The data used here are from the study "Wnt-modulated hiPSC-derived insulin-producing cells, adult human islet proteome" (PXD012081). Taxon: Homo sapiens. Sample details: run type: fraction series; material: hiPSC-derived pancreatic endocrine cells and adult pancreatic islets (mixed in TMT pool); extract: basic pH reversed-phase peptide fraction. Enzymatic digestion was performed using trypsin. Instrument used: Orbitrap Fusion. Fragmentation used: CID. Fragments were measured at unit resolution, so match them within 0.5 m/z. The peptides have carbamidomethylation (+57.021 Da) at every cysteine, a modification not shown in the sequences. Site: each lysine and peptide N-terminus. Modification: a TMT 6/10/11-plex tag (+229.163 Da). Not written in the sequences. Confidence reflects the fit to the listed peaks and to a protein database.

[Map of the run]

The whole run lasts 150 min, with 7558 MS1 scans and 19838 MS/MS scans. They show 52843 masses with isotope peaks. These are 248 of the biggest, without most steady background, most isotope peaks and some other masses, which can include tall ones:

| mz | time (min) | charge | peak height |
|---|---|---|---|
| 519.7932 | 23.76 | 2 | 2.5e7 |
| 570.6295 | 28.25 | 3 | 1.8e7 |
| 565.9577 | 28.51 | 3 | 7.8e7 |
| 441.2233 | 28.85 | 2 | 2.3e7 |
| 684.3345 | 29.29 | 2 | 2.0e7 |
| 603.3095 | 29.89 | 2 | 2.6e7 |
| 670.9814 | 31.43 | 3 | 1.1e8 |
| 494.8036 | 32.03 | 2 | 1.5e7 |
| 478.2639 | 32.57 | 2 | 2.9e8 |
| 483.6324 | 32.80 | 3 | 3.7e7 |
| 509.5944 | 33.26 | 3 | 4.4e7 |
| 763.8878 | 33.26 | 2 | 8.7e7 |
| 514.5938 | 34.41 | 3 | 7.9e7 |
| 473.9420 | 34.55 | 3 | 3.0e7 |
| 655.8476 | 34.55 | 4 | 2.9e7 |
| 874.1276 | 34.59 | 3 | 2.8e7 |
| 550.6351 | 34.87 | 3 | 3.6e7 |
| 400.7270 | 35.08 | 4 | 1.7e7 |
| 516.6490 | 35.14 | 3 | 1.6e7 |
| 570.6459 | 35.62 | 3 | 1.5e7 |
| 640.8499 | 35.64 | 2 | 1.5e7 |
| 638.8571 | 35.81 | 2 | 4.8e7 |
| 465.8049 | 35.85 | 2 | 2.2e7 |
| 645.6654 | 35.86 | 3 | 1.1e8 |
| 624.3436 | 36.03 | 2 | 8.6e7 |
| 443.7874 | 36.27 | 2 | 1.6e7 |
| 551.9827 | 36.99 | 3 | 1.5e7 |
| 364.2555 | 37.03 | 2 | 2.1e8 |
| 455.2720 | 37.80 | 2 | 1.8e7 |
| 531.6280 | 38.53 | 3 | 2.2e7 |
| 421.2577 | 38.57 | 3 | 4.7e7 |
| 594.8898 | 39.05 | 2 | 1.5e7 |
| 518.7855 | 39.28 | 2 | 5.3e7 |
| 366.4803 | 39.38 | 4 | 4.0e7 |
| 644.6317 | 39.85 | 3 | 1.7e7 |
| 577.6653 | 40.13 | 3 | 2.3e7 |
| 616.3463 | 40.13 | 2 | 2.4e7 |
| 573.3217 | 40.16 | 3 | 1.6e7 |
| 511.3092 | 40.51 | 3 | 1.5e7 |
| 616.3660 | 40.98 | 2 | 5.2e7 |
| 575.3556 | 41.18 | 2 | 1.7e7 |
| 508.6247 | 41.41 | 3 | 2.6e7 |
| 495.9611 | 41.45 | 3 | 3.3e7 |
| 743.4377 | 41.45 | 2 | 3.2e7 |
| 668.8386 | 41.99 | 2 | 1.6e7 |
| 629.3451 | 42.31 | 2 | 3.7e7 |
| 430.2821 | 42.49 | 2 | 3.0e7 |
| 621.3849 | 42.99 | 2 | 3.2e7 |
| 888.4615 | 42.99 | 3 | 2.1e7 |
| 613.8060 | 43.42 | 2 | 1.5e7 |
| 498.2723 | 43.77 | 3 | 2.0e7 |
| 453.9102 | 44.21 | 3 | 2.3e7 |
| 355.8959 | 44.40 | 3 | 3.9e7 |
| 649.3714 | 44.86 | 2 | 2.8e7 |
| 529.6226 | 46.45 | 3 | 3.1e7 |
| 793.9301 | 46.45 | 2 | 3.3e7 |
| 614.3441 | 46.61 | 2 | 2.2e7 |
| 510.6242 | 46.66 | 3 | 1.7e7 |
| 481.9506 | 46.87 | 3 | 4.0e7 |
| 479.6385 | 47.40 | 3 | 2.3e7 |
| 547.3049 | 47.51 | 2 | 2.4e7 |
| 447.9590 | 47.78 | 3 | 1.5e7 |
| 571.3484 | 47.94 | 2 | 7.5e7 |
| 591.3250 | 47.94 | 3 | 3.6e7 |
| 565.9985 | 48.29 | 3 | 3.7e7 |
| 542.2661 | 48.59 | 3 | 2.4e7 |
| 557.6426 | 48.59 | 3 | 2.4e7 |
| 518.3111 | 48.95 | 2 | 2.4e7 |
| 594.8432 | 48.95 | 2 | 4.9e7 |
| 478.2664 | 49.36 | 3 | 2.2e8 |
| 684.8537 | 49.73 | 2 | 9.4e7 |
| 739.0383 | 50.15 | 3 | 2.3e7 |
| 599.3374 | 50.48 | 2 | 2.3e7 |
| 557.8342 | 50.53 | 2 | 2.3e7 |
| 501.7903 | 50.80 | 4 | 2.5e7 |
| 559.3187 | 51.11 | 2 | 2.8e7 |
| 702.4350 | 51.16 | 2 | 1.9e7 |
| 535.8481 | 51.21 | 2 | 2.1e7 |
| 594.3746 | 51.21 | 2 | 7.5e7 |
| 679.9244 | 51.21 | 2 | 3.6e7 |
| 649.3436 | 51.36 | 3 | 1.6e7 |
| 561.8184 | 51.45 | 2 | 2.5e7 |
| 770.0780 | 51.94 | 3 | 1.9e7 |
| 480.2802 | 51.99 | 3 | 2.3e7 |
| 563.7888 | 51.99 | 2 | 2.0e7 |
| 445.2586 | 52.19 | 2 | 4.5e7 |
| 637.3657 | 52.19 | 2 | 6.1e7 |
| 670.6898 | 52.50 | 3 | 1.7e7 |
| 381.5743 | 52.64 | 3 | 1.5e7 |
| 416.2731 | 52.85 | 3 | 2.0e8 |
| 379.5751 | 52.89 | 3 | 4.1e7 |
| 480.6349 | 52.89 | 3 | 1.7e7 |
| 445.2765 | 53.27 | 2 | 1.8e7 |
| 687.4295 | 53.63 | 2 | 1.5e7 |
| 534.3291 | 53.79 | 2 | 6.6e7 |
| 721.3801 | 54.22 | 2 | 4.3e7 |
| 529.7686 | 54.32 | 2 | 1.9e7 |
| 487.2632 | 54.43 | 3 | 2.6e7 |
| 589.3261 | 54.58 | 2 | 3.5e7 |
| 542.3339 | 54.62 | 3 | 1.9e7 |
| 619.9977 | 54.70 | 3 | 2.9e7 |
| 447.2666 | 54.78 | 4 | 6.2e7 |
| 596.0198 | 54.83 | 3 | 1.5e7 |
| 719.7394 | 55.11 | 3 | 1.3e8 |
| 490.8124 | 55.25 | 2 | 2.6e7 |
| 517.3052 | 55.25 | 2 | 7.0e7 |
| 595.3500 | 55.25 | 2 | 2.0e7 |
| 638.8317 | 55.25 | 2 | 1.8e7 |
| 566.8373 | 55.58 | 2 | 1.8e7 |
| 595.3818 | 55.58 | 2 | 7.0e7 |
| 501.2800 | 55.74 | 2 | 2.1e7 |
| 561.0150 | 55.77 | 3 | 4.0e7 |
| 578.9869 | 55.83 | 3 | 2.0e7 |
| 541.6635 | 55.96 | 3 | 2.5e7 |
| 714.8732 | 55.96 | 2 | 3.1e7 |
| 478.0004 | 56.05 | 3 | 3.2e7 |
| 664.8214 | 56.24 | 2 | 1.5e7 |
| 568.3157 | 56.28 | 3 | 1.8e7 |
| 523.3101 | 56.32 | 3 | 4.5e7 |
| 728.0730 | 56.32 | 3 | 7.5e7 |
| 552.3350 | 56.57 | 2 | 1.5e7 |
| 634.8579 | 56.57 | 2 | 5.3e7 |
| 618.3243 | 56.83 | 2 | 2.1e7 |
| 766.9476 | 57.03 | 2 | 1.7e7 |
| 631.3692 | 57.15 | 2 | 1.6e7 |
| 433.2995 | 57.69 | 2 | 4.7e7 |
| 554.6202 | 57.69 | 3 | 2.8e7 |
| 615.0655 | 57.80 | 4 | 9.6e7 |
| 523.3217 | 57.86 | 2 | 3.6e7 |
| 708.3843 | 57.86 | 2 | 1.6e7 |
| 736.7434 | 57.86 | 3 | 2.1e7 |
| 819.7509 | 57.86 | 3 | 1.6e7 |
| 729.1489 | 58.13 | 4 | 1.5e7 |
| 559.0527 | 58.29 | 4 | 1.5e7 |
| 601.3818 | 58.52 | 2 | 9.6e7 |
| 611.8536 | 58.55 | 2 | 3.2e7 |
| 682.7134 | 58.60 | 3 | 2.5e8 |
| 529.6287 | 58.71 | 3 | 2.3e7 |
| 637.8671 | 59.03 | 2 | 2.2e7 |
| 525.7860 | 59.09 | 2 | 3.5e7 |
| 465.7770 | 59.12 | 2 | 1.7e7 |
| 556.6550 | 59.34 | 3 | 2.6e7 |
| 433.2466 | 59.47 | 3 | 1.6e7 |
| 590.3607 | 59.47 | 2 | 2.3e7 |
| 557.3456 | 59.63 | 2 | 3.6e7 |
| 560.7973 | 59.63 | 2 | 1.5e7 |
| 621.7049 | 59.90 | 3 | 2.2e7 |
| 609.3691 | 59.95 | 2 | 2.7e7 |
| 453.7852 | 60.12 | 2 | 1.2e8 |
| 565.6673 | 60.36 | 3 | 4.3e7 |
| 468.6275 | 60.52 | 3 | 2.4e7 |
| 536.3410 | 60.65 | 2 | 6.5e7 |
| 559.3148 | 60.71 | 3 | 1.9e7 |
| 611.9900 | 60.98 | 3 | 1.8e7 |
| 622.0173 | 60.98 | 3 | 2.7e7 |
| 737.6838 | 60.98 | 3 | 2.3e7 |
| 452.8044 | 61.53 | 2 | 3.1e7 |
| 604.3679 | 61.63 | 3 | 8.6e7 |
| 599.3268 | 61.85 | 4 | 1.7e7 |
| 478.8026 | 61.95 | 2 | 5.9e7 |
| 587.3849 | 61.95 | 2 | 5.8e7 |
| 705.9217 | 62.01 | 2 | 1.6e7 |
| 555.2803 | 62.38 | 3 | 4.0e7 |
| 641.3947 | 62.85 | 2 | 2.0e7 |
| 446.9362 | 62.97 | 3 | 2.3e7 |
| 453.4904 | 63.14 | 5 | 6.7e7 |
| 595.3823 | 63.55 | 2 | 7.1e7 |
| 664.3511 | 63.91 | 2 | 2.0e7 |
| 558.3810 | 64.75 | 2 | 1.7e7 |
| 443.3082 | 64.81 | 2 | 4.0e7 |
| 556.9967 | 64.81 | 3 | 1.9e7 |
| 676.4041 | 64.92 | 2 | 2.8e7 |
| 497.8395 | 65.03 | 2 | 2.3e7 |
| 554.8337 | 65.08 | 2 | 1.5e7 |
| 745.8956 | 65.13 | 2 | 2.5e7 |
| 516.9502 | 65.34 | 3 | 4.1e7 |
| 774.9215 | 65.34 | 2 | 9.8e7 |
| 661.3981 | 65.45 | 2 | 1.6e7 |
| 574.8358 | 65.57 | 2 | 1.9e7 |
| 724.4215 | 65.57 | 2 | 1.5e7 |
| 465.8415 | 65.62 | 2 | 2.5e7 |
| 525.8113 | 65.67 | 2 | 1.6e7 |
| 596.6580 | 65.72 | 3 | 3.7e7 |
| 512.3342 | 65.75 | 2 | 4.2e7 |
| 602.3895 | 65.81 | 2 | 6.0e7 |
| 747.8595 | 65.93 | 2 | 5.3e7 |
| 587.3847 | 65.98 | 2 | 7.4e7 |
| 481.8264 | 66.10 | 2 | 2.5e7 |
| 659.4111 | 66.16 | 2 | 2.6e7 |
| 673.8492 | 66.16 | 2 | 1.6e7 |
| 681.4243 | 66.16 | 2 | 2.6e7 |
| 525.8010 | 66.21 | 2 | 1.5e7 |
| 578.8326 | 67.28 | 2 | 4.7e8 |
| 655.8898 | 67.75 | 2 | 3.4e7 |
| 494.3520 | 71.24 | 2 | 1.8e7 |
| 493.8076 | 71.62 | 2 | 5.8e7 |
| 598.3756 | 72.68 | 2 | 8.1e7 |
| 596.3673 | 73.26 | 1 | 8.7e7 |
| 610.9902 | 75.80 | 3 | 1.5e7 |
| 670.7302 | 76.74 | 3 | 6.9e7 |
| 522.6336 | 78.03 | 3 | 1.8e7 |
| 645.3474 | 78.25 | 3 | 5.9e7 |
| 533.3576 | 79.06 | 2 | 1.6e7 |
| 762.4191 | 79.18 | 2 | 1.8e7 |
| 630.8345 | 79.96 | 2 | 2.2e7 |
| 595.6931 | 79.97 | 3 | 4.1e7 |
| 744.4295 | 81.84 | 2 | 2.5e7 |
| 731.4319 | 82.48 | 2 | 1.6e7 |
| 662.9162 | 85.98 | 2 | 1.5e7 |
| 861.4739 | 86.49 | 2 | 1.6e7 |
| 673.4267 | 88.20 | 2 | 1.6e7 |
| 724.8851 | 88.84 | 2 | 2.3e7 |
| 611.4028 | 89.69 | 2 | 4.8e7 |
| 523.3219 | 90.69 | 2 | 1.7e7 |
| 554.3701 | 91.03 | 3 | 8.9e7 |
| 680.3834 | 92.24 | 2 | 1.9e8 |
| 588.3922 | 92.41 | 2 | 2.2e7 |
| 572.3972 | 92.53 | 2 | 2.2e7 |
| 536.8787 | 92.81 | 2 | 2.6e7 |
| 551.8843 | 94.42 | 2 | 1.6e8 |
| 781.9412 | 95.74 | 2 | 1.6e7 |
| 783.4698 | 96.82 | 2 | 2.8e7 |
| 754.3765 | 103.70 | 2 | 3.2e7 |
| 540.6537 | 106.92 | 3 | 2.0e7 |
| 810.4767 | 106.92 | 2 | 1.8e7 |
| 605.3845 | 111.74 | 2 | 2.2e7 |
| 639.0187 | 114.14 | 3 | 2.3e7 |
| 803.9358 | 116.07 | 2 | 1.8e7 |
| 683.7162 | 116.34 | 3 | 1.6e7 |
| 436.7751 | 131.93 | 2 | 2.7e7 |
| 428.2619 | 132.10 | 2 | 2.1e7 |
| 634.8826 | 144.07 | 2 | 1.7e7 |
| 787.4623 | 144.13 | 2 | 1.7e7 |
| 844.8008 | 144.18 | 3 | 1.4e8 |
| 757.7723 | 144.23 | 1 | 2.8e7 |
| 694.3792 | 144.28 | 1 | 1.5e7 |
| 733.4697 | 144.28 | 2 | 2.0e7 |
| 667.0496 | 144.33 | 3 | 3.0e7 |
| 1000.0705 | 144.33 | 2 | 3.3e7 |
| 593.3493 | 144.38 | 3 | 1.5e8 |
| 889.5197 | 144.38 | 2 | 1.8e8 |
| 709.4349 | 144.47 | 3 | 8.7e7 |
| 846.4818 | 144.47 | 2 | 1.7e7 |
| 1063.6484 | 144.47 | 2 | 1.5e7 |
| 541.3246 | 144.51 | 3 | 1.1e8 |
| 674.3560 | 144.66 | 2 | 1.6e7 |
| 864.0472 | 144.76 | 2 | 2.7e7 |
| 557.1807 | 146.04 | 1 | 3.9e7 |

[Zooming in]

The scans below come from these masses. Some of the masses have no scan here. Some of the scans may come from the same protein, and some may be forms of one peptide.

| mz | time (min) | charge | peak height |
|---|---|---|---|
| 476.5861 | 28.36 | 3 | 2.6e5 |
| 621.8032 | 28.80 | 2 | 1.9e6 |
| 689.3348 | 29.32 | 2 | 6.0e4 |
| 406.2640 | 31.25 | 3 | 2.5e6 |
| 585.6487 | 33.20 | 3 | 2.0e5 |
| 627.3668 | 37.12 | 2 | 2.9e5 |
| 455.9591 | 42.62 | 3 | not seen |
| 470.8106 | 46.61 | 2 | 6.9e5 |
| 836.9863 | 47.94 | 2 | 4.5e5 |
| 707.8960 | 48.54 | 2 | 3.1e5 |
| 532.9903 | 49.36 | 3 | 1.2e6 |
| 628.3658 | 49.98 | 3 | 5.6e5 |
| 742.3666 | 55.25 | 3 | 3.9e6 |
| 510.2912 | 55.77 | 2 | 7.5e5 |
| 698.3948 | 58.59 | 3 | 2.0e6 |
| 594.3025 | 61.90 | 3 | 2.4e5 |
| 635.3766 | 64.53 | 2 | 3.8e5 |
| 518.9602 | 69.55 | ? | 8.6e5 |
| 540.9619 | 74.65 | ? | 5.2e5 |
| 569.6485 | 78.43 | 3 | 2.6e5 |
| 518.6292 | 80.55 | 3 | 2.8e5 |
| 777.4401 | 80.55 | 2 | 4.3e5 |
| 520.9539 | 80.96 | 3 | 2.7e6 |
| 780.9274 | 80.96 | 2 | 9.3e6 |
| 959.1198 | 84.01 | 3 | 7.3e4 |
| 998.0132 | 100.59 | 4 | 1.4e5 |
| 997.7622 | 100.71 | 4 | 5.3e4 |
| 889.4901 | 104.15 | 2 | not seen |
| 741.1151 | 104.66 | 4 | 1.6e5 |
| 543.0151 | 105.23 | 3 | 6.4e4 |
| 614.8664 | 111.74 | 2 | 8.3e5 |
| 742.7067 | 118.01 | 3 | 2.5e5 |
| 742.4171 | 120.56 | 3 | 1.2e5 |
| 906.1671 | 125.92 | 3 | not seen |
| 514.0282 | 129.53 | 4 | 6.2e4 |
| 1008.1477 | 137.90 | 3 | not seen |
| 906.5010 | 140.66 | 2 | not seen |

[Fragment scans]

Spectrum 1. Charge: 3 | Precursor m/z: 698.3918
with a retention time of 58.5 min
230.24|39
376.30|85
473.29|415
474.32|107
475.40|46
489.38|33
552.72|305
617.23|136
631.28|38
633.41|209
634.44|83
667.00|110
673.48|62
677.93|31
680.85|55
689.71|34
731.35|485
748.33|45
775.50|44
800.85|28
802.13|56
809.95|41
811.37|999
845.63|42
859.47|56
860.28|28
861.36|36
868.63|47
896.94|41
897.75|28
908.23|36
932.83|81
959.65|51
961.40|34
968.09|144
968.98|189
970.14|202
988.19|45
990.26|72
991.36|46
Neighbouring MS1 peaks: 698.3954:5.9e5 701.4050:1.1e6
Call: AGN(deam)ASKDEIDSAVK (98%)
Source protein: Tryptophan--tRNA ligase, cytoplasmic (WARS1, P23381)
Ion assignments: 811.37 is y11++, 473.29 is b3, 552.72 is b7++, 633.41 is y4, 617.23 is b8++, 474.32 is b3 isotope, 376.30 is y1, 634.44 is y4 isotope, 673.48 is b9++, 868.63 is y12++, 748.33 is y5, 775.50 is y10++, 896.94 is y13++, 809.95 is b12++, 631.28 is b5, 861.36 is y6

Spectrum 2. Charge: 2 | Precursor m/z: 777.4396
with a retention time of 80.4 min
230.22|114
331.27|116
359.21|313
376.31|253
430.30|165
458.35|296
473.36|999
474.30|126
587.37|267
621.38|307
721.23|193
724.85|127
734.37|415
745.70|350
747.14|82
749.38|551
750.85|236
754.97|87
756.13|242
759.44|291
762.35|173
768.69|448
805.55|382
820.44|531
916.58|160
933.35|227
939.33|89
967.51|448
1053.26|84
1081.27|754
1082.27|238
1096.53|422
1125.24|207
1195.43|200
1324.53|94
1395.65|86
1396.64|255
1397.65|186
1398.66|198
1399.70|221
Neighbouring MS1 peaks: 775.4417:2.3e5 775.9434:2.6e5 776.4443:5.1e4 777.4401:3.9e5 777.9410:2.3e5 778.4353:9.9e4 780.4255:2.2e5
Call: EVYQAFNPK (99%)
Source protein: Histone deacetylase 8 (HDAC8, Q9BY41)
Ion assignments: 473.36 is y2, 749.38 is b4, 820.44 is b5, 768.69 is precursor-H2O++, 967.51 is b6, 1096.53 is y7, 734.37 is y4, 805.55 is y5, 359.21 is b1, 621.38 is b3, 458.35 is b2, 587.37 is y3, 376.31 is y1, 430.30 is a2, 916.58 is y6-NH3, 474.30 is y2 isotope, 331.27 is a1

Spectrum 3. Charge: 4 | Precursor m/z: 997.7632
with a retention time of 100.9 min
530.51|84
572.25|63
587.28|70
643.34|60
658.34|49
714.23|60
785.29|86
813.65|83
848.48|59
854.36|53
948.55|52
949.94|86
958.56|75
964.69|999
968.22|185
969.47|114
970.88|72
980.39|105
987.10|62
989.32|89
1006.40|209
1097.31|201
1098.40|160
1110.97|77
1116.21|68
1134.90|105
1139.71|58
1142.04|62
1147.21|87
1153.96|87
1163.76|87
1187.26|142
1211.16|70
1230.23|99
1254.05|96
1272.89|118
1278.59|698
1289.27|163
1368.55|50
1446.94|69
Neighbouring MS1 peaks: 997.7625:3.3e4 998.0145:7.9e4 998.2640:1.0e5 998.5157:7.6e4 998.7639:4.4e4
Call: AEAAAAAMATPARPGEAEDAAERPLQDEPAAAAGPGK (99%)
Source protein: Zinc finger CCHC domain-containing protein 3 (ZCCHC3, Q9NUD5)
Ion assignments: 964.69 is b27+++, 1006.40 is b19++, 1097.31 is y10, 968.22 is y9, 1098.40 is y10 isotope, 969.47 is b9-H2O, 980.39 is y18-H2O++, 989.32 is y18++, 1147.21 is y21++, 785.29 is b7, 813.65 is b23+++, 587.28 is y4, 572.25 is b4, 643.34 is b5, 714.23 is b6, 848.48 is b16++, 1139.71 is y33+++, 948.55 is b18++, 658.34 is y5

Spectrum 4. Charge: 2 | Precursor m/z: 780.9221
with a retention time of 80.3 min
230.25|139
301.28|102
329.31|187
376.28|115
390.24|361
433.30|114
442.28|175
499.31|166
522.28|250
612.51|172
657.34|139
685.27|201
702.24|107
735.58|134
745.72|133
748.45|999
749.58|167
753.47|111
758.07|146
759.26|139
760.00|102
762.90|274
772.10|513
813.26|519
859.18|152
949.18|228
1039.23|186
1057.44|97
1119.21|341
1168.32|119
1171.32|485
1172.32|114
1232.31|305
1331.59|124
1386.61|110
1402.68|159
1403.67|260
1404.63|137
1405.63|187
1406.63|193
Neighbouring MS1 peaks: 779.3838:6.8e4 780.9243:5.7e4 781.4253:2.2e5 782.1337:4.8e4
Call: VIGIGCNLDSQR (99%)
Source protein: Ubiquitin-conjugating enzyme E2 variant 3 (UEVLD, Q8IX04)
Ion assignments: 772.10 is precursor-H2O++, 1171.32 is b9, 390.24 is y3, 1119.21 is y10, 1232.31 is y11, 949.18 is y8, 329.31 is b1, 442.28 is b2, 612.51 is b4, 499.31 is b3, 1172.32 is b9 isotope, 1386.61 is b11, 301.28 is a1

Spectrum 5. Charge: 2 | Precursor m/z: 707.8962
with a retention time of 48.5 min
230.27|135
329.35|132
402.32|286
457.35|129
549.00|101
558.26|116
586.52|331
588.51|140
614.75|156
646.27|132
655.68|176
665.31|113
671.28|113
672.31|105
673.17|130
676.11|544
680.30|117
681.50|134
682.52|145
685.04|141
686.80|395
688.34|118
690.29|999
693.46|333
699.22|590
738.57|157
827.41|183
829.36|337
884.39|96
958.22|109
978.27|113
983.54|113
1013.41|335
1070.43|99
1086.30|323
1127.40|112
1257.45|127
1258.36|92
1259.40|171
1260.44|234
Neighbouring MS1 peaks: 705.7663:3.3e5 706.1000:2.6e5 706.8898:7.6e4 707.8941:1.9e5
Call: VQELQGEGGIR (99%)
Source protein: Zinc finger protein Helios (IKZF2, Q9UKS7)
Ion assignments: 829.36 is y8, 1013.41 is b7, 586.52 is b3, 1086.30 is y10, 402.32 is y4, 827.41 is b5, 682.52 is b4-NH3, 588.51 is y6, 681.50 is b4-H2O, 329.35 is b1, 457.35 is b2, 558.26 is a3, 671.28 is a4, 1127.40 is b9, 1070.43 is b8, 884.39 is b6

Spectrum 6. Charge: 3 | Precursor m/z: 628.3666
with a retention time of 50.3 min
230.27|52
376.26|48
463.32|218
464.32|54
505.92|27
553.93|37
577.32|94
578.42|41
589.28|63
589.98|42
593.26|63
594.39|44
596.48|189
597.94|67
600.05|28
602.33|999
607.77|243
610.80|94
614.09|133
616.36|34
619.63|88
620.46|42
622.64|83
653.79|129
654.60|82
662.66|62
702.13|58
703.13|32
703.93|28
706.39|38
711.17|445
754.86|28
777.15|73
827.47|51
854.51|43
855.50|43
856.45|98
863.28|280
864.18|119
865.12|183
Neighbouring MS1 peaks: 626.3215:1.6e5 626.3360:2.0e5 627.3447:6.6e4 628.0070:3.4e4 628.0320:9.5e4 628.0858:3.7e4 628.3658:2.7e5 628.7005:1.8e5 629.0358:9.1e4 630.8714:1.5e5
Call: TFVEAGKNN(deam)SK (95%)
Source protein: BRCA2 and CDKN1A-interacting protein (BCCIP, Q9P287)
Ion assignments: 711.17 is b9++, 463.32 is y2, 596.48 is b7++, 653.79 is y8++ or b8++, 577.32 is b3, 622.64 is precursor-H2O+++, 589.28 is y7++, 464.32 is y2 isotope, 376.26 is y1, 706.39 is b4, 553.93 is y6++

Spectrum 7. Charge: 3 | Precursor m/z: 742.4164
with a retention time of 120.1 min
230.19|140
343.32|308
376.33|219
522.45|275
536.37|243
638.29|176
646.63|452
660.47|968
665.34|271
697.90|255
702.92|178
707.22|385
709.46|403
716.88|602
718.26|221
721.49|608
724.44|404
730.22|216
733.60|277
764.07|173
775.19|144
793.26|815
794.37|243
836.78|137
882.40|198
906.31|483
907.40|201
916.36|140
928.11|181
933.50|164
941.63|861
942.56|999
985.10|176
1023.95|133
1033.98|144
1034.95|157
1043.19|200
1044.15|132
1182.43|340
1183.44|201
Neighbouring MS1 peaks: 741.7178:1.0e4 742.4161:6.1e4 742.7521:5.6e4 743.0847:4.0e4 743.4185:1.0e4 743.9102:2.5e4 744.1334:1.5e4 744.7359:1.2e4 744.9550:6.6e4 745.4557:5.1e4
Call: IPISLETQAHIQECK (99%)
Source protein: Mucolipin-1 (MCOLN1, Q9GZU1)
Ion assignments: 660.47 is b10++, 941.63 is y14++, 793.26 is y4, 716.88 is b11++, 906.31 is y5, 1182.43 is b9, 343.32 is b1, 522.45 is y6++, 665.34 is y3, 536.37 is y2, 794.37 is y4 isotope, 376.33 is y1, 1183.44 is b9 isotope, 907.40 is y5 isotope, 882.40 is b6, 775.19 is y4-H2O, 916.36 is b14-H2O++, 836.78 is y12++ or b13-H2O++

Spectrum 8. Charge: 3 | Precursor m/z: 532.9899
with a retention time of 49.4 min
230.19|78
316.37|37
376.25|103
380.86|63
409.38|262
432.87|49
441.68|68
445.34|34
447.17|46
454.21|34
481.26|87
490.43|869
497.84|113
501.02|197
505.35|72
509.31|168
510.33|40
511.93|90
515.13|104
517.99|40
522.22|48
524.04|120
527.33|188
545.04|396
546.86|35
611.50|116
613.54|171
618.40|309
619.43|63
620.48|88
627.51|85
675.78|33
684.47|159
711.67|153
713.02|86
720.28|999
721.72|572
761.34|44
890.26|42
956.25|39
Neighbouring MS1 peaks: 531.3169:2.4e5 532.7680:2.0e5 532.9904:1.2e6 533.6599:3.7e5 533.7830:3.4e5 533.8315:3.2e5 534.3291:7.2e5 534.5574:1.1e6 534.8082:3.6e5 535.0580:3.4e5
Call: NYKDLEK (98%)
Source protein: Mitochondrial transcription rescue factor 1 (MTRES1, Q9P0P8)
Ion assignments: 490.43 is b4++, 618.40 is y3, 527.33 is precursor-H2O+++, 611.50 is b6++, 376.25 is y1, 481.26 is b4-H2O++, 627.51 is y6++, 505.35 is y2, 619.43 is y3 isotope, 432.87 is b3++, 546.86 is b5++

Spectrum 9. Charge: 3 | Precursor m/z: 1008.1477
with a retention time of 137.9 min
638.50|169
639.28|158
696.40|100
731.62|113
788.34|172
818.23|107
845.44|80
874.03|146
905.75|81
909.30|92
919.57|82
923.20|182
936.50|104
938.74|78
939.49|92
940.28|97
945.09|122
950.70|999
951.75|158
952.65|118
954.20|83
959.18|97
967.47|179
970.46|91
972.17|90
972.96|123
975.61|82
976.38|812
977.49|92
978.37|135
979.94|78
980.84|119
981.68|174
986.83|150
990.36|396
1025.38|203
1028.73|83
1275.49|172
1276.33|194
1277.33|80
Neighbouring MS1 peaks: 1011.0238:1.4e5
Call: unidentified

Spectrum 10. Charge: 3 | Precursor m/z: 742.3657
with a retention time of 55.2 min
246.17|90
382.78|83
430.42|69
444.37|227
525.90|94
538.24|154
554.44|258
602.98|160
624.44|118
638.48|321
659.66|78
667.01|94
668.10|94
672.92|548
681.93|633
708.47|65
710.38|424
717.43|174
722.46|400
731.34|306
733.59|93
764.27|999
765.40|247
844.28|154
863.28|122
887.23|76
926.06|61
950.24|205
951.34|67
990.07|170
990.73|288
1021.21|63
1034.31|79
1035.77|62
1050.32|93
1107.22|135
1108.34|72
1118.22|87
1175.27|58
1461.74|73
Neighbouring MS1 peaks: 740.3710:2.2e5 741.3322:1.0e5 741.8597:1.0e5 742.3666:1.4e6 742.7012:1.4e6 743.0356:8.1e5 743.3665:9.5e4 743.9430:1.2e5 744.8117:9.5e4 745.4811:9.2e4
Call: RPMSGEYGPASVPEYEAR (99%)
Source protein: Soluble lamin-associated protein of 75 kDa (FAM169A, Q9Y6X4)
Ion assignments: 764.27 is y6, 681.93 is b11++, 672.92 is b11-H2O++, 722.46 is b12-H2O++, 638.48 is b10++, 731.34 is b12++, 990.73 is b16++, 554.44 is b8++, 765.40 is y6 isotope, 444.37 is b6++, 950.24 is y8, 602.98 is b9++, 844.28 is b14++, 538.24 is y4, 1107.22 is b8, 863.28 is y7, 525.90 is b7++, 667.01 is y5, 1050.32 is b7, 246.17 is y2, 1118.22 is y10, 382.78 is y6++, 887.23 is b6, 1461.74 is b12, 1108.34 is b8 isotope, 951.34 is y8 isotope, 1021.21 is y9, 926.06 is b15++, 1175.27 is y11

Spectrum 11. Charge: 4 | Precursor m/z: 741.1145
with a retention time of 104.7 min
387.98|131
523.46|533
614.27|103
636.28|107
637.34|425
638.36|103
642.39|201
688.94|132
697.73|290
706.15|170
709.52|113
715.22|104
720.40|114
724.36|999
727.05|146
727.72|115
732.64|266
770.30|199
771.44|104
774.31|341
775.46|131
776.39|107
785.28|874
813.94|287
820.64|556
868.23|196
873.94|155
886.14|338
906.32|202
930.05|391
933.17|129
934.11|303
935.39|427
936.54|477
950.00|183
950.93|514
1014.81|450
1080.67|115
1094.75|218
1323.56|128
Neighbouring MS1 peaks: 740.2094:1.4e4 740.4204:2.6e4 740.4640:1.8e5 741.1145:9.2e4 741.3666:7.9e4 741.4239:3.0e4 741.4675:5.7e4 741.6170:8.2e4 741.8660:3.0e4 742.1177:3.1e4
Call: LLGEQYYKDAMEQCHNYNAR (99%)
Source protein: Zinc finger protein ubi-d4 (DPF2, Q92785)
Ion assignments: 785.28 is b9++, 820.64 is b10++, 523.46 is y4, 950.93 is b12++, 1014.81 is b13++ or y14++, 637.34 is y5, 930.05 is b19+++, 774.31 is y6, 886.14 is b11++, 697.73 is y11++, 813.94 is b16+++, 1094.75 is b14++, 906.32 is b18+++, 642.39 is b4, 770.30 is b5, 873.94 is y19+++, 775.46 is y6 isotope, 387.98 is y6++, 727.72 is b8++, 771.44 is b5 isotope, 638.36 is y5 isotope

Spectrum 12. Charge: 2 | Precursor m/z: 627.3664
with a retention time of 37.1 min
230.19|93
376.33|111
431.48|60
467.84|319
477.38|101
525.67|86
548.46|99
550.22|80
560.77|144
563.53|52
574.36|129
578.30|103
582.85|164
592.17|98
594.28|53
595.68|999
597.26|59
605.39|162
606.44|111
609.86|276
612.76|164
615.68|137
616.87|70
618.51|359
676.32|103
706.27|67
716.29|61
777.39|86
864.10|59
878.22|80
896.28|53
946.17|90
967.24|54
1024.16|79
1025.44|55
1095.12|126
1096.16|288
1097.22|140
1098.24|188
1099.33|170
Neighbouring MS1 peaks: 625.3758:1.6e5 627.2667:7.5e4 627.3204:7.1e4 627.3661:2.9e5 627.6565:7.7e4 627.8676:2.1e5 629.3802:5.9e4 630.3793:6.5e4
Call: GSGFGAATK (99%)
Source protein: Inactive ADP-ribosyltransferase ARH2 (ADPRHL1, Q8NDY3)
Ion assignments: 618.51 is precursor-H2O++, 376.33 is y1, 578.30 is b4, 676.32 is y5, 477.38 is y2, 548.46 is y3, 777.39 is b7, 706.27 is b6, 431.48 is b3

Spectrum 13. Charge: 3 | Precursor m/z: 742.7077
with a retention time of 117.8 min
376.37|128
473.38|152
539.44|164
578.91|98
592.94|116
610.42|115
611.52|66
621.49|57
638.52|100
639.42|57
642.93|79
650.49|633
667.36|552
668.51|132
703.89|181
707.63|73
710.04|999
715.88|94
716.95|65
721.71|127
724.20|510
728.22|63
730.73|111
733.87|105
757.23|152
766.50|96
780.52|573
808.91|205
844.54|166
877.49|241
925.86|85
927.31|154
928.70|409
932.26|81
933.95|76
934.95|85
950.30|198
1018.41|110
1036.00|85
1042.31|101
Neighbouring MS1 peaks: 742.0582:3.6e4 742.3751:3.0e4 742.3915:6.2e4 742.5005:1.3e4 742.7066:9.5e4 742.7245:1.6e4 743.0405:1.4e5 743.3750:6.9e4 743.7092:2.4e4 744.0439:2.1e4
Call: EWGTSCPHDFLGAYK (99%)
Source protein: Uncharacterized protein C1orf50 (C1orf50, Q9BV19)
Ion assignments: 710.04 is y10-H2O++, 650.49 is b9++, 780.52 is y5, 667.36 is y4, 724.20 is b10++, 808.91 is b12++, 950.30 is b6, 844.54 is b13++, 539.44 is y2, 927.31 is y6, 668.51 is y4 isotope, 376.37 is y1, 592.94 is b8++, 610.42 is y3

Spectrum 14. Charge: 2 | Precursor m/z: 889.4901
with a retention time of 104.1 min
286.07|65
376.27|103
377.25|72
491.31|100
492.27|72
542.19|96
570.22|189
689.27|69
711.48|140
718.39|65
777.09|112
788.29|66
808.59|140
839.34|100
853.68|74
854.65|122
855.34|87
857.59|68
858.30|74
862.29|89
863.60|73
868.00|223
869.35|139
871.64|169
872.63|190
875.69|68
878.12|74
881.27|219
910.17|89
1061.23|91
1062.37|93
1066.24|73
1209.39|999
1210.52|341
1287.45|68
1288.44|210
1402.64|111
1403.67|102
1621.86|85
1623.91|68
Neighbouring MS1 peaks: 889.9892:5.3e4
Call: FNPEAGANCLVK (99%)
Source protein: Kinetochore protein NDC80 homolog (NDC80, O14777)
Ion assignments: 881.27 is precursor-NH3++, 570.22 is b3-H2O, 1402.64 is b11, 376.27 is y1, 1403.67 is b11 isotope, 491.31 is b2, 862.29 is y5, 689.27 is a4, 1287.45 is y10, 788.29 is b5

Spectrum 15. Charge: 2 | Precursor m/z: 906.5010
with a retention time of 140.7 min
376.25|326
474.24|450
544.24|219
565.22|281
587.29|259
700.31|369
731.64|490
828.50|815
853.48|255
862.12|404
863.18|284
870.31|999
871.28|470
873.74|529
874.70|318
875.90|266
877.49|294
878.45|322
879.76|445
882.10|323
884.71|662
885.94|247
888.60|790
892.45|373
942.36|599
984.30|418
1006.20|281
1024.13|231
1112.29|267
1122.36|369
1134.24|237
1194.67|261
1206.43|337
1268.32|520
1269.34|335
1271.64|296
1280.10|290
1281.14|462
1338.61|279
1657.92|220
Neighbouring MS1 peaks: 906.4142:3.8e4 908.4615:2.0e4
Call: EDLLQNPYFSK (99%)
Source protein: HAUS augmin-like complex subunit 4 (HAUS4, Q9H6D7)
Ion assignments: 870.31 is y5, 828.50 is b5, 942.36 is b6, 871.28 is y5 isotope, 474.24 is b2, 984.30 is y6, 700.31 is b4, 376.25 is y1, 1338.61 is y9, 1112.29 is y7, 587.29 is b3, 853.48 is y5-NH3

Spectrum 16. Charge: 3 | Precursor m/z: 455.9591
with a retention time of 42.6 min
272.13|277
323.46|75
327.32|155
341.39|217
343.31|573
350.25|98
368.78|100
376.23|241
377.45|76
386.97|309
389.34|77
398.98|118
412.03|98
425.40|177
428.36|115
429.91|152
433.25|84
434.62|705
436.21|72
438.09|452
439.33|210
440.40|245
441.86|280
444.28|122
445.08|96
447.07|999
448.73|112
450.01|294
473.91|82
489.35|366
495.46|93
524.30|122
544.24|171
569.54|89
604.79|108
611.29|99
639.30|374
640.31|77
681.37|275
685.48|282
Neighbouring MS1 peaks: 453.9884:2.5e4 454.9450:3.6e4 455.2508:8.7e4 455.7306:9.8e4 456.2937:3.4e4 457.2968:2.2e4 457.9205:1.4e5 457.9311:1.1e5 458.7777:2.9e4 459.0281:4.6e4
Call: SQVHPVLK (80%); or another sequence or form (20%)
Source protein: F-box/LRR-repeat protein 6 (FBXL6, Q8N531), if the peptide is right
Ion assignments: 343.31 is y4++, 489.35 is y2, 450.01 is precursor-H2O+++, 685.48 is y4, 681.37 is b4, 376.23 is y1, 341.39 is b4++, 544.24 is b3, 412.03 is y5++

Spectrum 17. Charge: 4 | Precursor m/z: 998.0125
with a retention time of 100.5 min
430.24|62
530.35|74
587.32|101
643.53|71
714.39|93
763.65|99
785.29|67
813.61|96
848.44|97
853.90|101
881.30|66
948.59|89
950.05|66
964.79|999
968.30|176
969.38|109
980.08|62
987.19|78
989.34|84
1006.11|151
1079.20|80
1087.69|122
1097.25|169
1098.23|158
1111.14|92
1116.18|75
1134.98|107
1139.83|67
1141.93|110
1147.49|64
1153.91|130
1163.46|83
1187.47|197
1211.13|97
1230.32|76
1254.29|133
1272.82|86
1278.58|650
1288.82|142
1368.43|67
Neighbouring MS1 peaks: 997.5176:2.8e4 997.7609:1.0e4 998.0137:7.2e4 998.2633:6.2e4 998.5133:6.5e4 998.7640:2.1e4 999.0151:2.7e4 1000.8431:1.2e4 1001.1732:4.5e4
Call: AEAAAAAMATPARPGEAEDAAERPLQDEPAAAAGPGK picked at isotope +1 (90%)
Source protein: Zinc finger CCHC domain-containing protein 3 (ZCCHC3, Q9NUD5)
Ion assignments: 964.79 is b27+++, 968.30 is y9, 1097.25 is y10, 1006.11 is b19++, 1288.82 is y24++, 1141.93 is b22++, 587.32 is y4, 848.44 is b16++, 813.61 is b23+++, 714.39 is b6, 1111.14 is b32+++ or y20++, 948.59 is b18++, 989.34 is y18++, 1163.46 is y34+++, 987.19 is b9, 530.35 is y3, 785.29 is b7, 1139.83 is y33+++, 430.24 is b2

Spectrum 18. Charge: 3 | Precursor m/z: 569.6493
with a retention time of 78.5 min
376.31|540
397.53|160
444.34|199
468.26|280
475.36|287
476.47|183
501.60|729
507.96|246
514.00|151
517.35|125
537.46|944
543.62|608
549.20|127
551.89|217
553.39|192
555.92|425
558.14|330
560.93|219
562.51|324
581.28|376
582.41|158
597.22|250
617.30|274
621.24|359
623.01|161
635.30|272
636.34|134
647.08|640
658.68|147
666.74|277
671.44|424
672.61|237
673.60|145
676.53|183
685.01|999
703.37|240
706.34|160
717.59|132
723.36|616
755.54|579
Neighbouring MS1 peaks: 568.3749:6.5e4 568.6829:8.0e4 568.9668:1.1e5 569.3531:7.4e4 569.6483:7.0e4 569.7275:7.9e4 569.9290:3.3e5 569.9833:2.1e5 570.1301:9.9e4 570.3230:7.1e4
Call: FVPADGNAACVK (90%)
Source protein: Histone-lysine N-methyltransferase KMT5C (KMT5C, Q86Y97)
Ion assignments: 501.60 is b8++, 376.31 is y1, 475.36 is y2, 617.30 is y3-H2O or b10++, 635.30 is y3, 706.34 is y4, 636.34 is y3 isotope

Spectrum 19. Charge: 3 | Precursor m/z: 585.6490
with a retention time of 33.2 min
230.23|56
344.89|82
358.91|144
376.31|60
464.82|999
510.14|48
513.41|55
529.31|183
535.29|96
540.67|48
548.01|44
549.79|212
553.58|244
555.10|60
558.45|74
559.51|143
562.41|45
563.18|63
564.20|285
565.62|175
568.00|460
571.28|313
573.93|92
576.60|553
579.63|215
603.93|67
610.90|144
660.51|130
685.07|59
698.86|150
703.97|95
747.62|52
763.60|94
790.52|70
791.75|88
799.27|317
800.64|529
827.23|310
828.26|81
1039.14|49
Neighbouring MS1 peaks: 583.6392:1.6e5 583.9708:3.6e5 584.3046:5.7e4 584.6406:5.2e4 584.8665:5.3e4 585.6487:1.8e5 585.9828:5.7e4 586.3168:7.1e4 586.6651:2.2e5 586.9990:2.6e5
Call: EKPDEYVSSSR (99%)
Source protein: BRD4-interacting chromatin-remodeling complex-associated protein (BICRA, Q9NZM4)
Ion assignments: 464.82 is b4++, 827.23 is y7, 579.63 is precursor-H2O+++, 529.31 is b5++, 698.86 is y10++, 610.90 is b6++, 358.91 is b2++ or b1, 660.51 is b7++, 535.29 is y5, 703.97 is b8++, 828.26 is y7 isotope, 747.62 is b9++

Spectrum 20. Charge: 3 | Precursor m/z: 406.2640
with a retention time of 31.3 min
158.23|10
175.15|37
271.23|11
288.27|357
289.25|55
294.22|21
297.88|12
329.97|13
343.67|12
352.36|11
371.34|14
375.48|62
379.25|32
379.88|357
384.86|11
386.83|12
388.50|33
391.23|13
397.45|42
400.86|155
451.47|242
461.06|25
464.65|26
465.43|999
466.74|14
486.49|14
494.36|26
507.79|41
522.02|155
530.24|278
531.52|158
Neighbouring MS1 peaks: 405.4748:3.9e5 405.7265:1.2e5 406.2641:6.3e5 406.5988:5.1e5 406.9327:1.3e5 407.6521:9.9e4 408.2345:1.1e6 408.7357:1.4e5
Call: MLIVRSLR (35%); or another sequence or form (65%)
Source protein: Dynein axonemal heavy chain 2 (DNAH2, Q9P225), if the peptide is right
Ion assignments: 465.43 is b6++, 288.27 is y2, 531.52 is y4, 522.02 is b7++, 375.48 is y3, 175.15 is y1

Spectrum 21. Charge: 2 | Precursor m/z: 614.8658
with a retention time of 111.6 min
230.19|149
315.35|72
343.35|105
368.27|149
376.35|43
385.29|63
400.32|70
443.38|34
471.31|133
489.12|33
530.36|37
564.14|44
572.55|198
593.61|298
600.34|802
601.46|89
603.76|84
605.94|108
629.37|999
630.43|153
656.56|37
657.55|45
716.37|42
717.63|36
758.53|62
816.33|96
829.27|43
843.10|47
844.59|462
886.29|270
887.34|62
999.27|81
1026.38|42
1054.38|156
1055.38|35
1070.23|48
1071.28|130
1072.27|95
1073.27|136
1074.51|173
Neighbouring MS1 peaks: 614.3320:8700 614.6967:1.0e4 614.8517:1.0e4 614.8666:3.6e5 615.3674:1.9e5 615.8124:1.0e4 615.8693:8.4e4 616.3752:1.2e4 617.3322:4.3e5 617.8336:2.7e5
Call: LGAEPFPLR (99%)
Source protein: TRPM8 channel-associated factor 1 (TCAF1, Q9Y4C2)
Ion assignments: 629.37 is y5, 600.34 is b4, 844.59 is b6, 630.43 is y5 isotope, 368.27 is y3-NH3, 471.31 is b3, 605.94 is precursor-H2O++, 343.35 is b1, 601.46 is b4 isotope, 400.32 is b2, 385.29 is y3, 758.53 is y6, 443.38 is a3

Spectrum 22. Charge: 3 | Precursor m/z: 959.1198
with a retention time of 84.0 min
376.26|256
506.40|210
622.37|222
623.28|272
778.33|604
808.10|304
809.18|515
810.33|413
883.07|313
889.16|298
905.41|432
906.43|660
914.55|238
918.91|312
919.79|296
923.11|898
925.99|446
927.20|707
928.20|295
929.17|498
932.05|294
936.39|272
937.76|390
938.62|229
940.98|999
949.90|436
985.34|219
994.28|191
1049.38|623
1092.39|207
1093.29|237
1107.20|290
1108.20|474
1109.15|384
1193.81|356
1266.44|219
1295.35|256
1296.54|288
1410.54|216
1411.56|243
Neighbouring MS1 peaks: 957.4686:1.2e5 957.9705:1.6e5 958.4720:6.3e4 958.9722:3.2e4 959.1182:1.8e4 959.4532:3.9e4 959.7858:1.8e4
Call: ARESAESESWSCSCIQCELK (90%)
Source protein: G-protein coupled receptor-associated sorting protein 2 (GPRASP2, Q96D09)
Ion assignments: 906.43 is y5, 1049.38 is b16++, 778.33 is y4, 929.17 is b14++, 1193.81 is b18++, 376.26 is y1, 1266.44 is y8, 985.34 is b15++

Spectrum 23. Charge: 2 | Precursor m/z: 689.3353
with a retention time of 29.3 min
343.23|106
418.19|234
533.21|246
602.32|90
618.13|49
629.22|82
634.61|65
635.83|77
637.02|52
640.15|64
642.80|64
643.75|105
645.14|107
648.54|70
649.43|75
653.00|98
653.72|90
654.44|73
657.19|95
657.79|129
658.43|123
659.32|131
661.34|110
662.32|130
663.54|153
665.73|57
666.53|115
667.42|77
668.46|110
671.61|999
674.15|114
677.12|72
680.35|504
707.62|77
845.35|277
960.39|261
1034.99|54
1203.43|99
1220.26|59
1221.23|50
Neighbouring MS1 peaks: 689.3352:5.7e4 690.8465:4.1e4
Call: LQMQDDNER (99%)
Source protein: Ras association domain-containing protein 2 (RASSF2, P50749)
Ion assignments: 680.35 is precursor-H2O++, 845.35 is b5, 960.39 is b6, 533.21 is y4, 418.19 is y3, 343.23 is b1, 1203.43 is b8, 602.32 is b3

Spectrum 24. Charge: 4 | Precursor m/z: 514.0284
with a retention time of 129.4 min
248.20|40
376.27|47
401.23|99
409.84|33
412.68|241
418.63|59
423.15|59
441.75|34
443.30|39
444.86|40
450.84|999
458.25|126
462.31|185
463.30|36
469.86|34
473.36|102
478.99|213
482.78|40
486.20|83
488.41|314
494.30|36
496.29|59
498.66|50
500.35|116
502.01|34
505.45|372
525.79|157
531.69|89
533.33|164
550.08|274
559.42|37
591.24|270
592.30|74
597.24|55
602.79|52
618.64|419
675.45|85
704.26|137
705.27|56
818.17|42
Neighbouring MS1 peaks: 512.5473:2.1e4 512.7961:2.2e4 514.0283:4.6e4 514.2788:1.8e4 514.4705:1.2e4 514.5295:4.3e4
Call: unassigned

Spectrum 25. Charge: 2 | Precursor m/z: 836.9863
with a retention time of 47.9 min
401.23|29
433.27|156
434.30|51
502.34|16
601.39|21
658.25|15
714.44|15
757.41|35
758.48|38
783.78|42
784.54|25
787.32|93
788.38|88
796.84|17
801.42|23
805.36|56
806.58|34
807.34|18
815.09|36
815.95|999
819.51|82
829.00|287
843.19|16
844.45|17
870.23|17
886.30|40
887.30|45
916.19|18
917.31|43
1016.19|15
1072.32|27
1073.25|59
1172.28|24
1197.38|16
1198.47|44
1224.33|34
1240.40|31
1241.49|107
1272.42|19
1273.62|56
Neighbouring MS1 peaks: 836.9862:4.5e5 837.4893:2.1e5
Call: no peptide assigned

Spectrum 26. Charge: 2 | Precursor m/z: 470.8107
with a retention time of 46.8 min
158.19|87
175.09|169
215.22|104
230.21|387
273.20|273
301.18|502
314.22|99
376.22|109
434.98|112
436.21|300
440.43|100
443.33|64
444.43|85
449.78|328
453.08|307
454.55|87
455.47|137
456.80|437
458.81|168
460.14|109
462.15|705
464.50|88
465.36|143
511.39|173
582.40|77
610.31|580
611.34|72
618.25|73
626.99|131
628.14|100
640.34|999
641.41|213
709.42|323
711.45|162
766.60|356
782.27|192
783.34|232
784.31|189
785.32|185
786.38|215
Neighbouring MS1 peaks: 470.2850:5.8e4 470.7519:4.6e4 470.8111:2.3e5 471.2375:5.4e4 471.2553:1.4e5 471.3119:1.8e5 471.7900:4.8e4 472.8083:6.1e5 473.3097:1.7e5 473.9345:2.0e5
Call: APLVVGR (95%)
Source protein: Glycosaminoglycan xylosylkinase (FAM20B, O75063)
Ion assignments: 640.34 is y6, 462.15 is precursor-H2O++, 610.31 is b4, 301.18 is b1, 766.60 is b6, 709.42 is b5, 273.20 is a1, 641.41 is y6 isotope, 511.39 is b3, 175.09 is y1, 314.22 is y3-NH3, 582.40 is a4, 611.34 is b4 isotope

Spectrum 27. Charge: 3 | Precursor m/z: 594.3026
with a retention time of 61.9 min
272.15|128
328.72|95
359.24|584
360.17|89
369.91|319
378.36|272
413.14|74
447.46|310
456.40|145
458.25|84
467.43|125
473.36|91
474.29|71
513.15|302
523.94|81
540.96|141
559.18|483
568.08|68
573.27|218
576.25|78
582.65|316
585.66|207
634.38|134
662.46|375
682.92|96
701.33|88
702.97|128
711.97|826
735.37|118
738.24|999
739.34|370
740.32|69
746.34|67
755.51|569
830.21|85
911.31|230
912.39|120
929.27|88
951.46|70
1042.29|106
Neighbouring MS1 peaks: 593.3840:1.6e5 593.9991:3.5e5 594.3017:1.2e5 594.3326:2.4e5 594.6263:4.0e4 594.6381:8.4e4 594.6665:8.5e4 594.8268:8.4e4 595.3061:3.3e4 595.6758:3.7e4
Call: GSFITSEEQDVSPR (99%)
Source protein: Alpha-methylacyl-CoA racemase (AMACR, Q9UHK6)
Ion assignments: 711.97 is b11++, 359.24 is y3, 755.51 is b12++, 662.46 is b10++, 573.27 is y5, 540.96 is b8++, 634.38 is b4, 272.15 is y2, 702.97 is b11-H2O++, 467.43 is b7-H2O++, 735.37 is b5, 360.17 is y3 isotope, 701.33 is y6, 458.25 is y4, 523.94 is y9++, 951.46 is b7, 746.34 is b12-H2O++

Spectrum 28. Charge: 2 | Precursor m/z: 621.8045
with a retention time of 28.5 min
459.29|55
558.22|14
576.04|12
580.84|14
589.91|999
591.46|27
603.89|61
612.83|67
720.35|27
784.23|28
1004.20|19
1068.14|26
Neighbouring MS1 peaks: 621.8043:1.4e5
Call: unknown

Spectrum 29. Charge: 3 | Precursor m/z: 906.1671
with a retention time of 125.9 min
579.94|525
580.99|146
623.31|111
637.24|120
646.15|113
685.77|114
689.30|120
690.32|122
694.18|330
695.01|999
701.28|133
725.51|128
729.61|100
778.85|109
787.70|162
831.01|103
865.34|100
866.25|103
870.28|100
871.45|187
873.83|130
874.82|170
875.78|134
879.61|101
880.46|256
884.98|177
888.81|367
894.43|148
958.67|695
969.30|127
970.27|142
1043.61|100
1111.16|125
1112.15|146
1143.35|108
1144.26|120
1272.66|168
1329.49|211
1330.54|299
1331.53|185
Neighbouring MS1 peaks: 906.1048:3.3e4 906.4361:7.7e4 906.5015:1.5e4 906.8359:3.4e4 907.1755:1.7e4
Call: LKETIDNN(deam)SVSSPLQSLQQR (35%); or LKETIDN(deam)NSVSSPLQSLQQR (25%); or another sequence or form (40%)
Source protein: Eukaryotic translation initiation factor 3 subunit E (EIF3E, P60228), if the peptide is right
Ion assignments, assuming the first: 579.94 is b6++, 694.18 is b8++, 1329.49 is y12, 874.82 is b12++, 1272.66 is b7, 787.70 is b10++, 969.30 is y8, 1143.35 is y10, 831.01 is b11++, 1043.61 is b5 or b15++, 865.34 is b12-H2O++

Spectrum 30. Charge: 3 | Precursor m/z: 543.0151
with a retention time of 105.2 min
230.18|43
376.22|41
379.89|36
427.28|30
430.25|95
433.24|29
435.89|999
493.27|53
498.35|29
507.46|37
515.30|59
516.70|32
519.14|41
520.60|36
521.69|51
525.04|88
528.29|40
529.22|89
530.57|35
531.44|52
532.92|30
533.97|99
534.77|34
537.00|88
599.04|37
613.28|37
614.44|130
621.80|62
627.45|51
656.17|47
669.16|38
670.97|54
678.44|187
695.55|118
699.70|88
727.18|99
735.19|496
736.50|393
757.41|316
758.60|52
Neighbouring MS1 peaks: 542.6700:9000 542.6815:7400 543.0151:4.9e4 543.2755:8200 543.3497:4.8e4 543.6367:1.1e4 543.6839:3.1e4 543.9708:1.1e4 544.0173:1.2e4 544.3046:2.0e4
Call: SLVLDLKQPR (99%)
Source protein: Alpha-methylacyl-CoA racemase (AMACR, Q9UHK6)
Ion assignments: 435.89 is y5++ or b6++, 757.41 is y4 or b5, 678.44 is b8++, 614.44 is b7++ or a4, 727.18 is b9++, 430.25 is b2, 529.22 is b3, 537.00 is precursor-H2O+++, 493.27 is y6++, 656.17 is y9++

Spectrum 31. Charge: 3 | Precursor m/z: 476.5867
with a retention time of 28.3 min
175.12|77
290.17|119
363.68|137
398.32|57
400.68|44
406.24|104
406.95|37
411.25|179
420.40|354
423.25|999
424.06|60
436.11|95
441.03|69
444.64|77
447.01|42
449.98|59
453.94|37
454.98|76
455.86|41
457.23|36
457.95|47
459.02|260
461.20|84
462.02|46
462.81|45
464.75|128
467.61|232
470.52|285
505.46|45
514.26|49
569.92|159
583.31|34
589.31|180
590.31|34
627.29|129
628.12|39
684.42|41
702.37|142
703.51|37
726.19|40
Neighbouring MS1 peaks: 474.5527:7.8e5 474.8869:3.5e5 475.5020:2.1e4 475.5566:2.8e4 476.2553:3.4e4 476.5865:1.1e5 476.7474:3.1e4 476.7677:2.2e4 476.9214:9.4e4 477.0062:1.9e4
Call: GLNSTHIGEDR (99%)
Source protein: LETM1 domain-containing protein 1 (LETMD1, Q6P1Q0)
Ion assignments: 420.40 is b6++, 589.31 is y5, 411.25 is b6-H2O++, 569.92 is b9++, 702.37 is b5, 363.68 is y6++, 627.29 is b10++, 290.17 is y2, 175.12 is y1, 514.26 is b3, 457.95 is y8++, 505.46 is b8++, 684.42 is b5-H2O, 703.51 is b5 isotope, 590.31 is y5 isotope, 583.31 is b4-H2O

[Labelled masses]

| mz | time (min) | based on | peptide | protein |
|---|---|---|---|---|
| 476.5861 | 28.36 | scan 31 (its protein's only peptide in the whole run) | GLNSTHIGEDR | LETMD1 (rests on one peptide) |
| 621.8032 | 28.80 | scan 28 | unassigned | - |
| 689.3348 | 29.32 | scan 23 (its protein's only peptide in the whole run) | LQMQDDNER | RASSF2 (rests on one peptide) |
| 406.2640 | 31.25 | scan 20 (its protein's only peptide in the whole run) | MLIVRSLR (only a guess) | DNAH2, if the peptide is right (rests on one peptide) |
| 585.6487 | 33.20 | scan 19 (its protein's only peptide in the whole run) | EKPDEYVSSSR | BICRA (rests on one peptide) |
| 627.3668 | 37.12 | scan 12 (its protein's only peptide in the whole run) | GSGFGAATK | ADPRHL1 (rests on one peptide) |
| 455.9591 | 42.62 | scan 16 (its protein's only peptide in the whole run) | SQVHPVLK (uncertain) | FBXL6, if the peptide is right (rests on one peptide) |
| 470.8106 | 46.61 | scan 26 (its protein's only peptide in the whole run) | APLVVGR | FAM20B (rests on one peptide) |
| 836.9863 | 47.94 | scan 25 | unassigned | - |
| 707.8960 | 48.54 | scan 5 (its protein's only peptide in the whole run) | VQELQGEGGIR | IKZF2 (rests on one peptide) |
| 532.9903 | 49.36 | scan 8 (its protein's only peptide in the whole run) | NYKDLEK | MTRES1 (rests on one peptide) |
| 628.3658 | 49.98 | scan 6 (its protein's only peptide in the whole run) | TFVEAGKNN(deam)SK | BCCIP (rests on one peptide) |
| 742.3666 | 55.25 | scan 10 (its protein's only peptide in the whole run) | RPMSGEYGPASVPEYEAR | FAM169A (rests on one peptide) |
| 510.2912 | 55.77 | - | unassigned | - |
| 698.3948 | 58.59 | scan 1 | AGN(deam)ASKDEIDSAVK | WARS1 |
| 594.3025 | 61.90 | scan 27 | GSFITSEEQDVSPR | AMACR |
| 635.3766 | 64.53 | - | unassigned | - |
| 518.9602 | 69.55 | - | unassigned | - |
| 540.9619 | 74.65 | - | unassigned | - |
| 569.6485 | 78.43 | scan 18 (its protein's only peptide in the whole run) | FVPADGNAACVK | KMT5C (rests on one peptide) |
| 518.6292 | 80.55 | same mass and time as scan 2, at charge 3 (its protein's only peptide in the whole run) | EVYQAFNPK | HDAC8 (rests on one peptide) |
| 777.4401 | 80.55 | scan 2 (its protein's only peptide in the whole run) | EVYQAFNPK | HDAC8 (rests on one peptide) |
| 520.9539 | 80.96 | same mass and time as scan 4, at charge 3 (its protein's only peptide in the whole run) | VIGIGCNLDSQR | UEVLD (rests on one peptide) |
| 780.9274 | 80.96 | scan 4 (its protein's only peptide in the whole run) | VIGIGCNLDSQR | UEVLD (rests on one peptide) |
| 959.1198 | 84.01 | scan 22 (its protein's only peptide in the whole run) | ARESAESESWSCSCIQCELK | GPRASP2 (rests on one peptide) |
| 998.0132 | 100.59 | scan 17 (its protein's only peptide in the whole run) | AEAAAAAMATPARPGEAEDAAERPLQDEPAAAAGPGK picked at isotope +1 | ZCCHC3 (rests on one peptide) |
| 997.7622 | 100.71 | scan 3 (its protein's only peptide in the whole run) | AEAAAAAMATPARPGEAEDAAERPLQDEPAAAAGPGK | ZCCHC3 (rests on one peptide) |
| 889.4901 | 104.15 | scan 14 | FNPEAGANCLVK | NDC80 |
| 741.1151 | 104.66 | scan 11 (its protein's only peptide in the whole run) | LLGEQYYKDAMEQCHNYNAR | DPF2 (rests on one peptide) |
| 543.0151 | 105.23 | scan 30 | SLVLDLKQPR | AMACR |
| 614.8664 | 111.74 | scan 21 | LGAEPFPLR | TCAF1 |
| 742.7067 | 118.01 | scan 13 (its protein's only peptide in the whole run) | EWGTSCPHDFLGAYK | C1orf50 (rests on one peptide) |
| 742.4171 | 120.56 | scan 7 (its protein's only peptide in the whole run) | IPISLETQAHIQECK | MCOLN1 (rests on one peptide) |
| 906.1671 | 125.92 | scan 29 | LKETIDNN(deam)SVSSPLQSLQQR (only a guess) | EIF3E, if the peptide is right |
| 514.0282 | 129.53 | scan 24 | unassigned | - |
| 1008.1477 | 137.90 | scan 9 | unassigned | - |
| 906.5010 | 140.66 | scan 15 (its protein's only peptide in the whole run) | EDLLQNPYFSK | HAUS4 (rests on one peptide) |

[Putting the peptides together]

- Scans 27 and 30: 2 peptides of Alpha-methylacyl-CoA racemase (AMACR, Q9UHK6). These scans cover residues 52-61 and 313-326 of its 382 residues.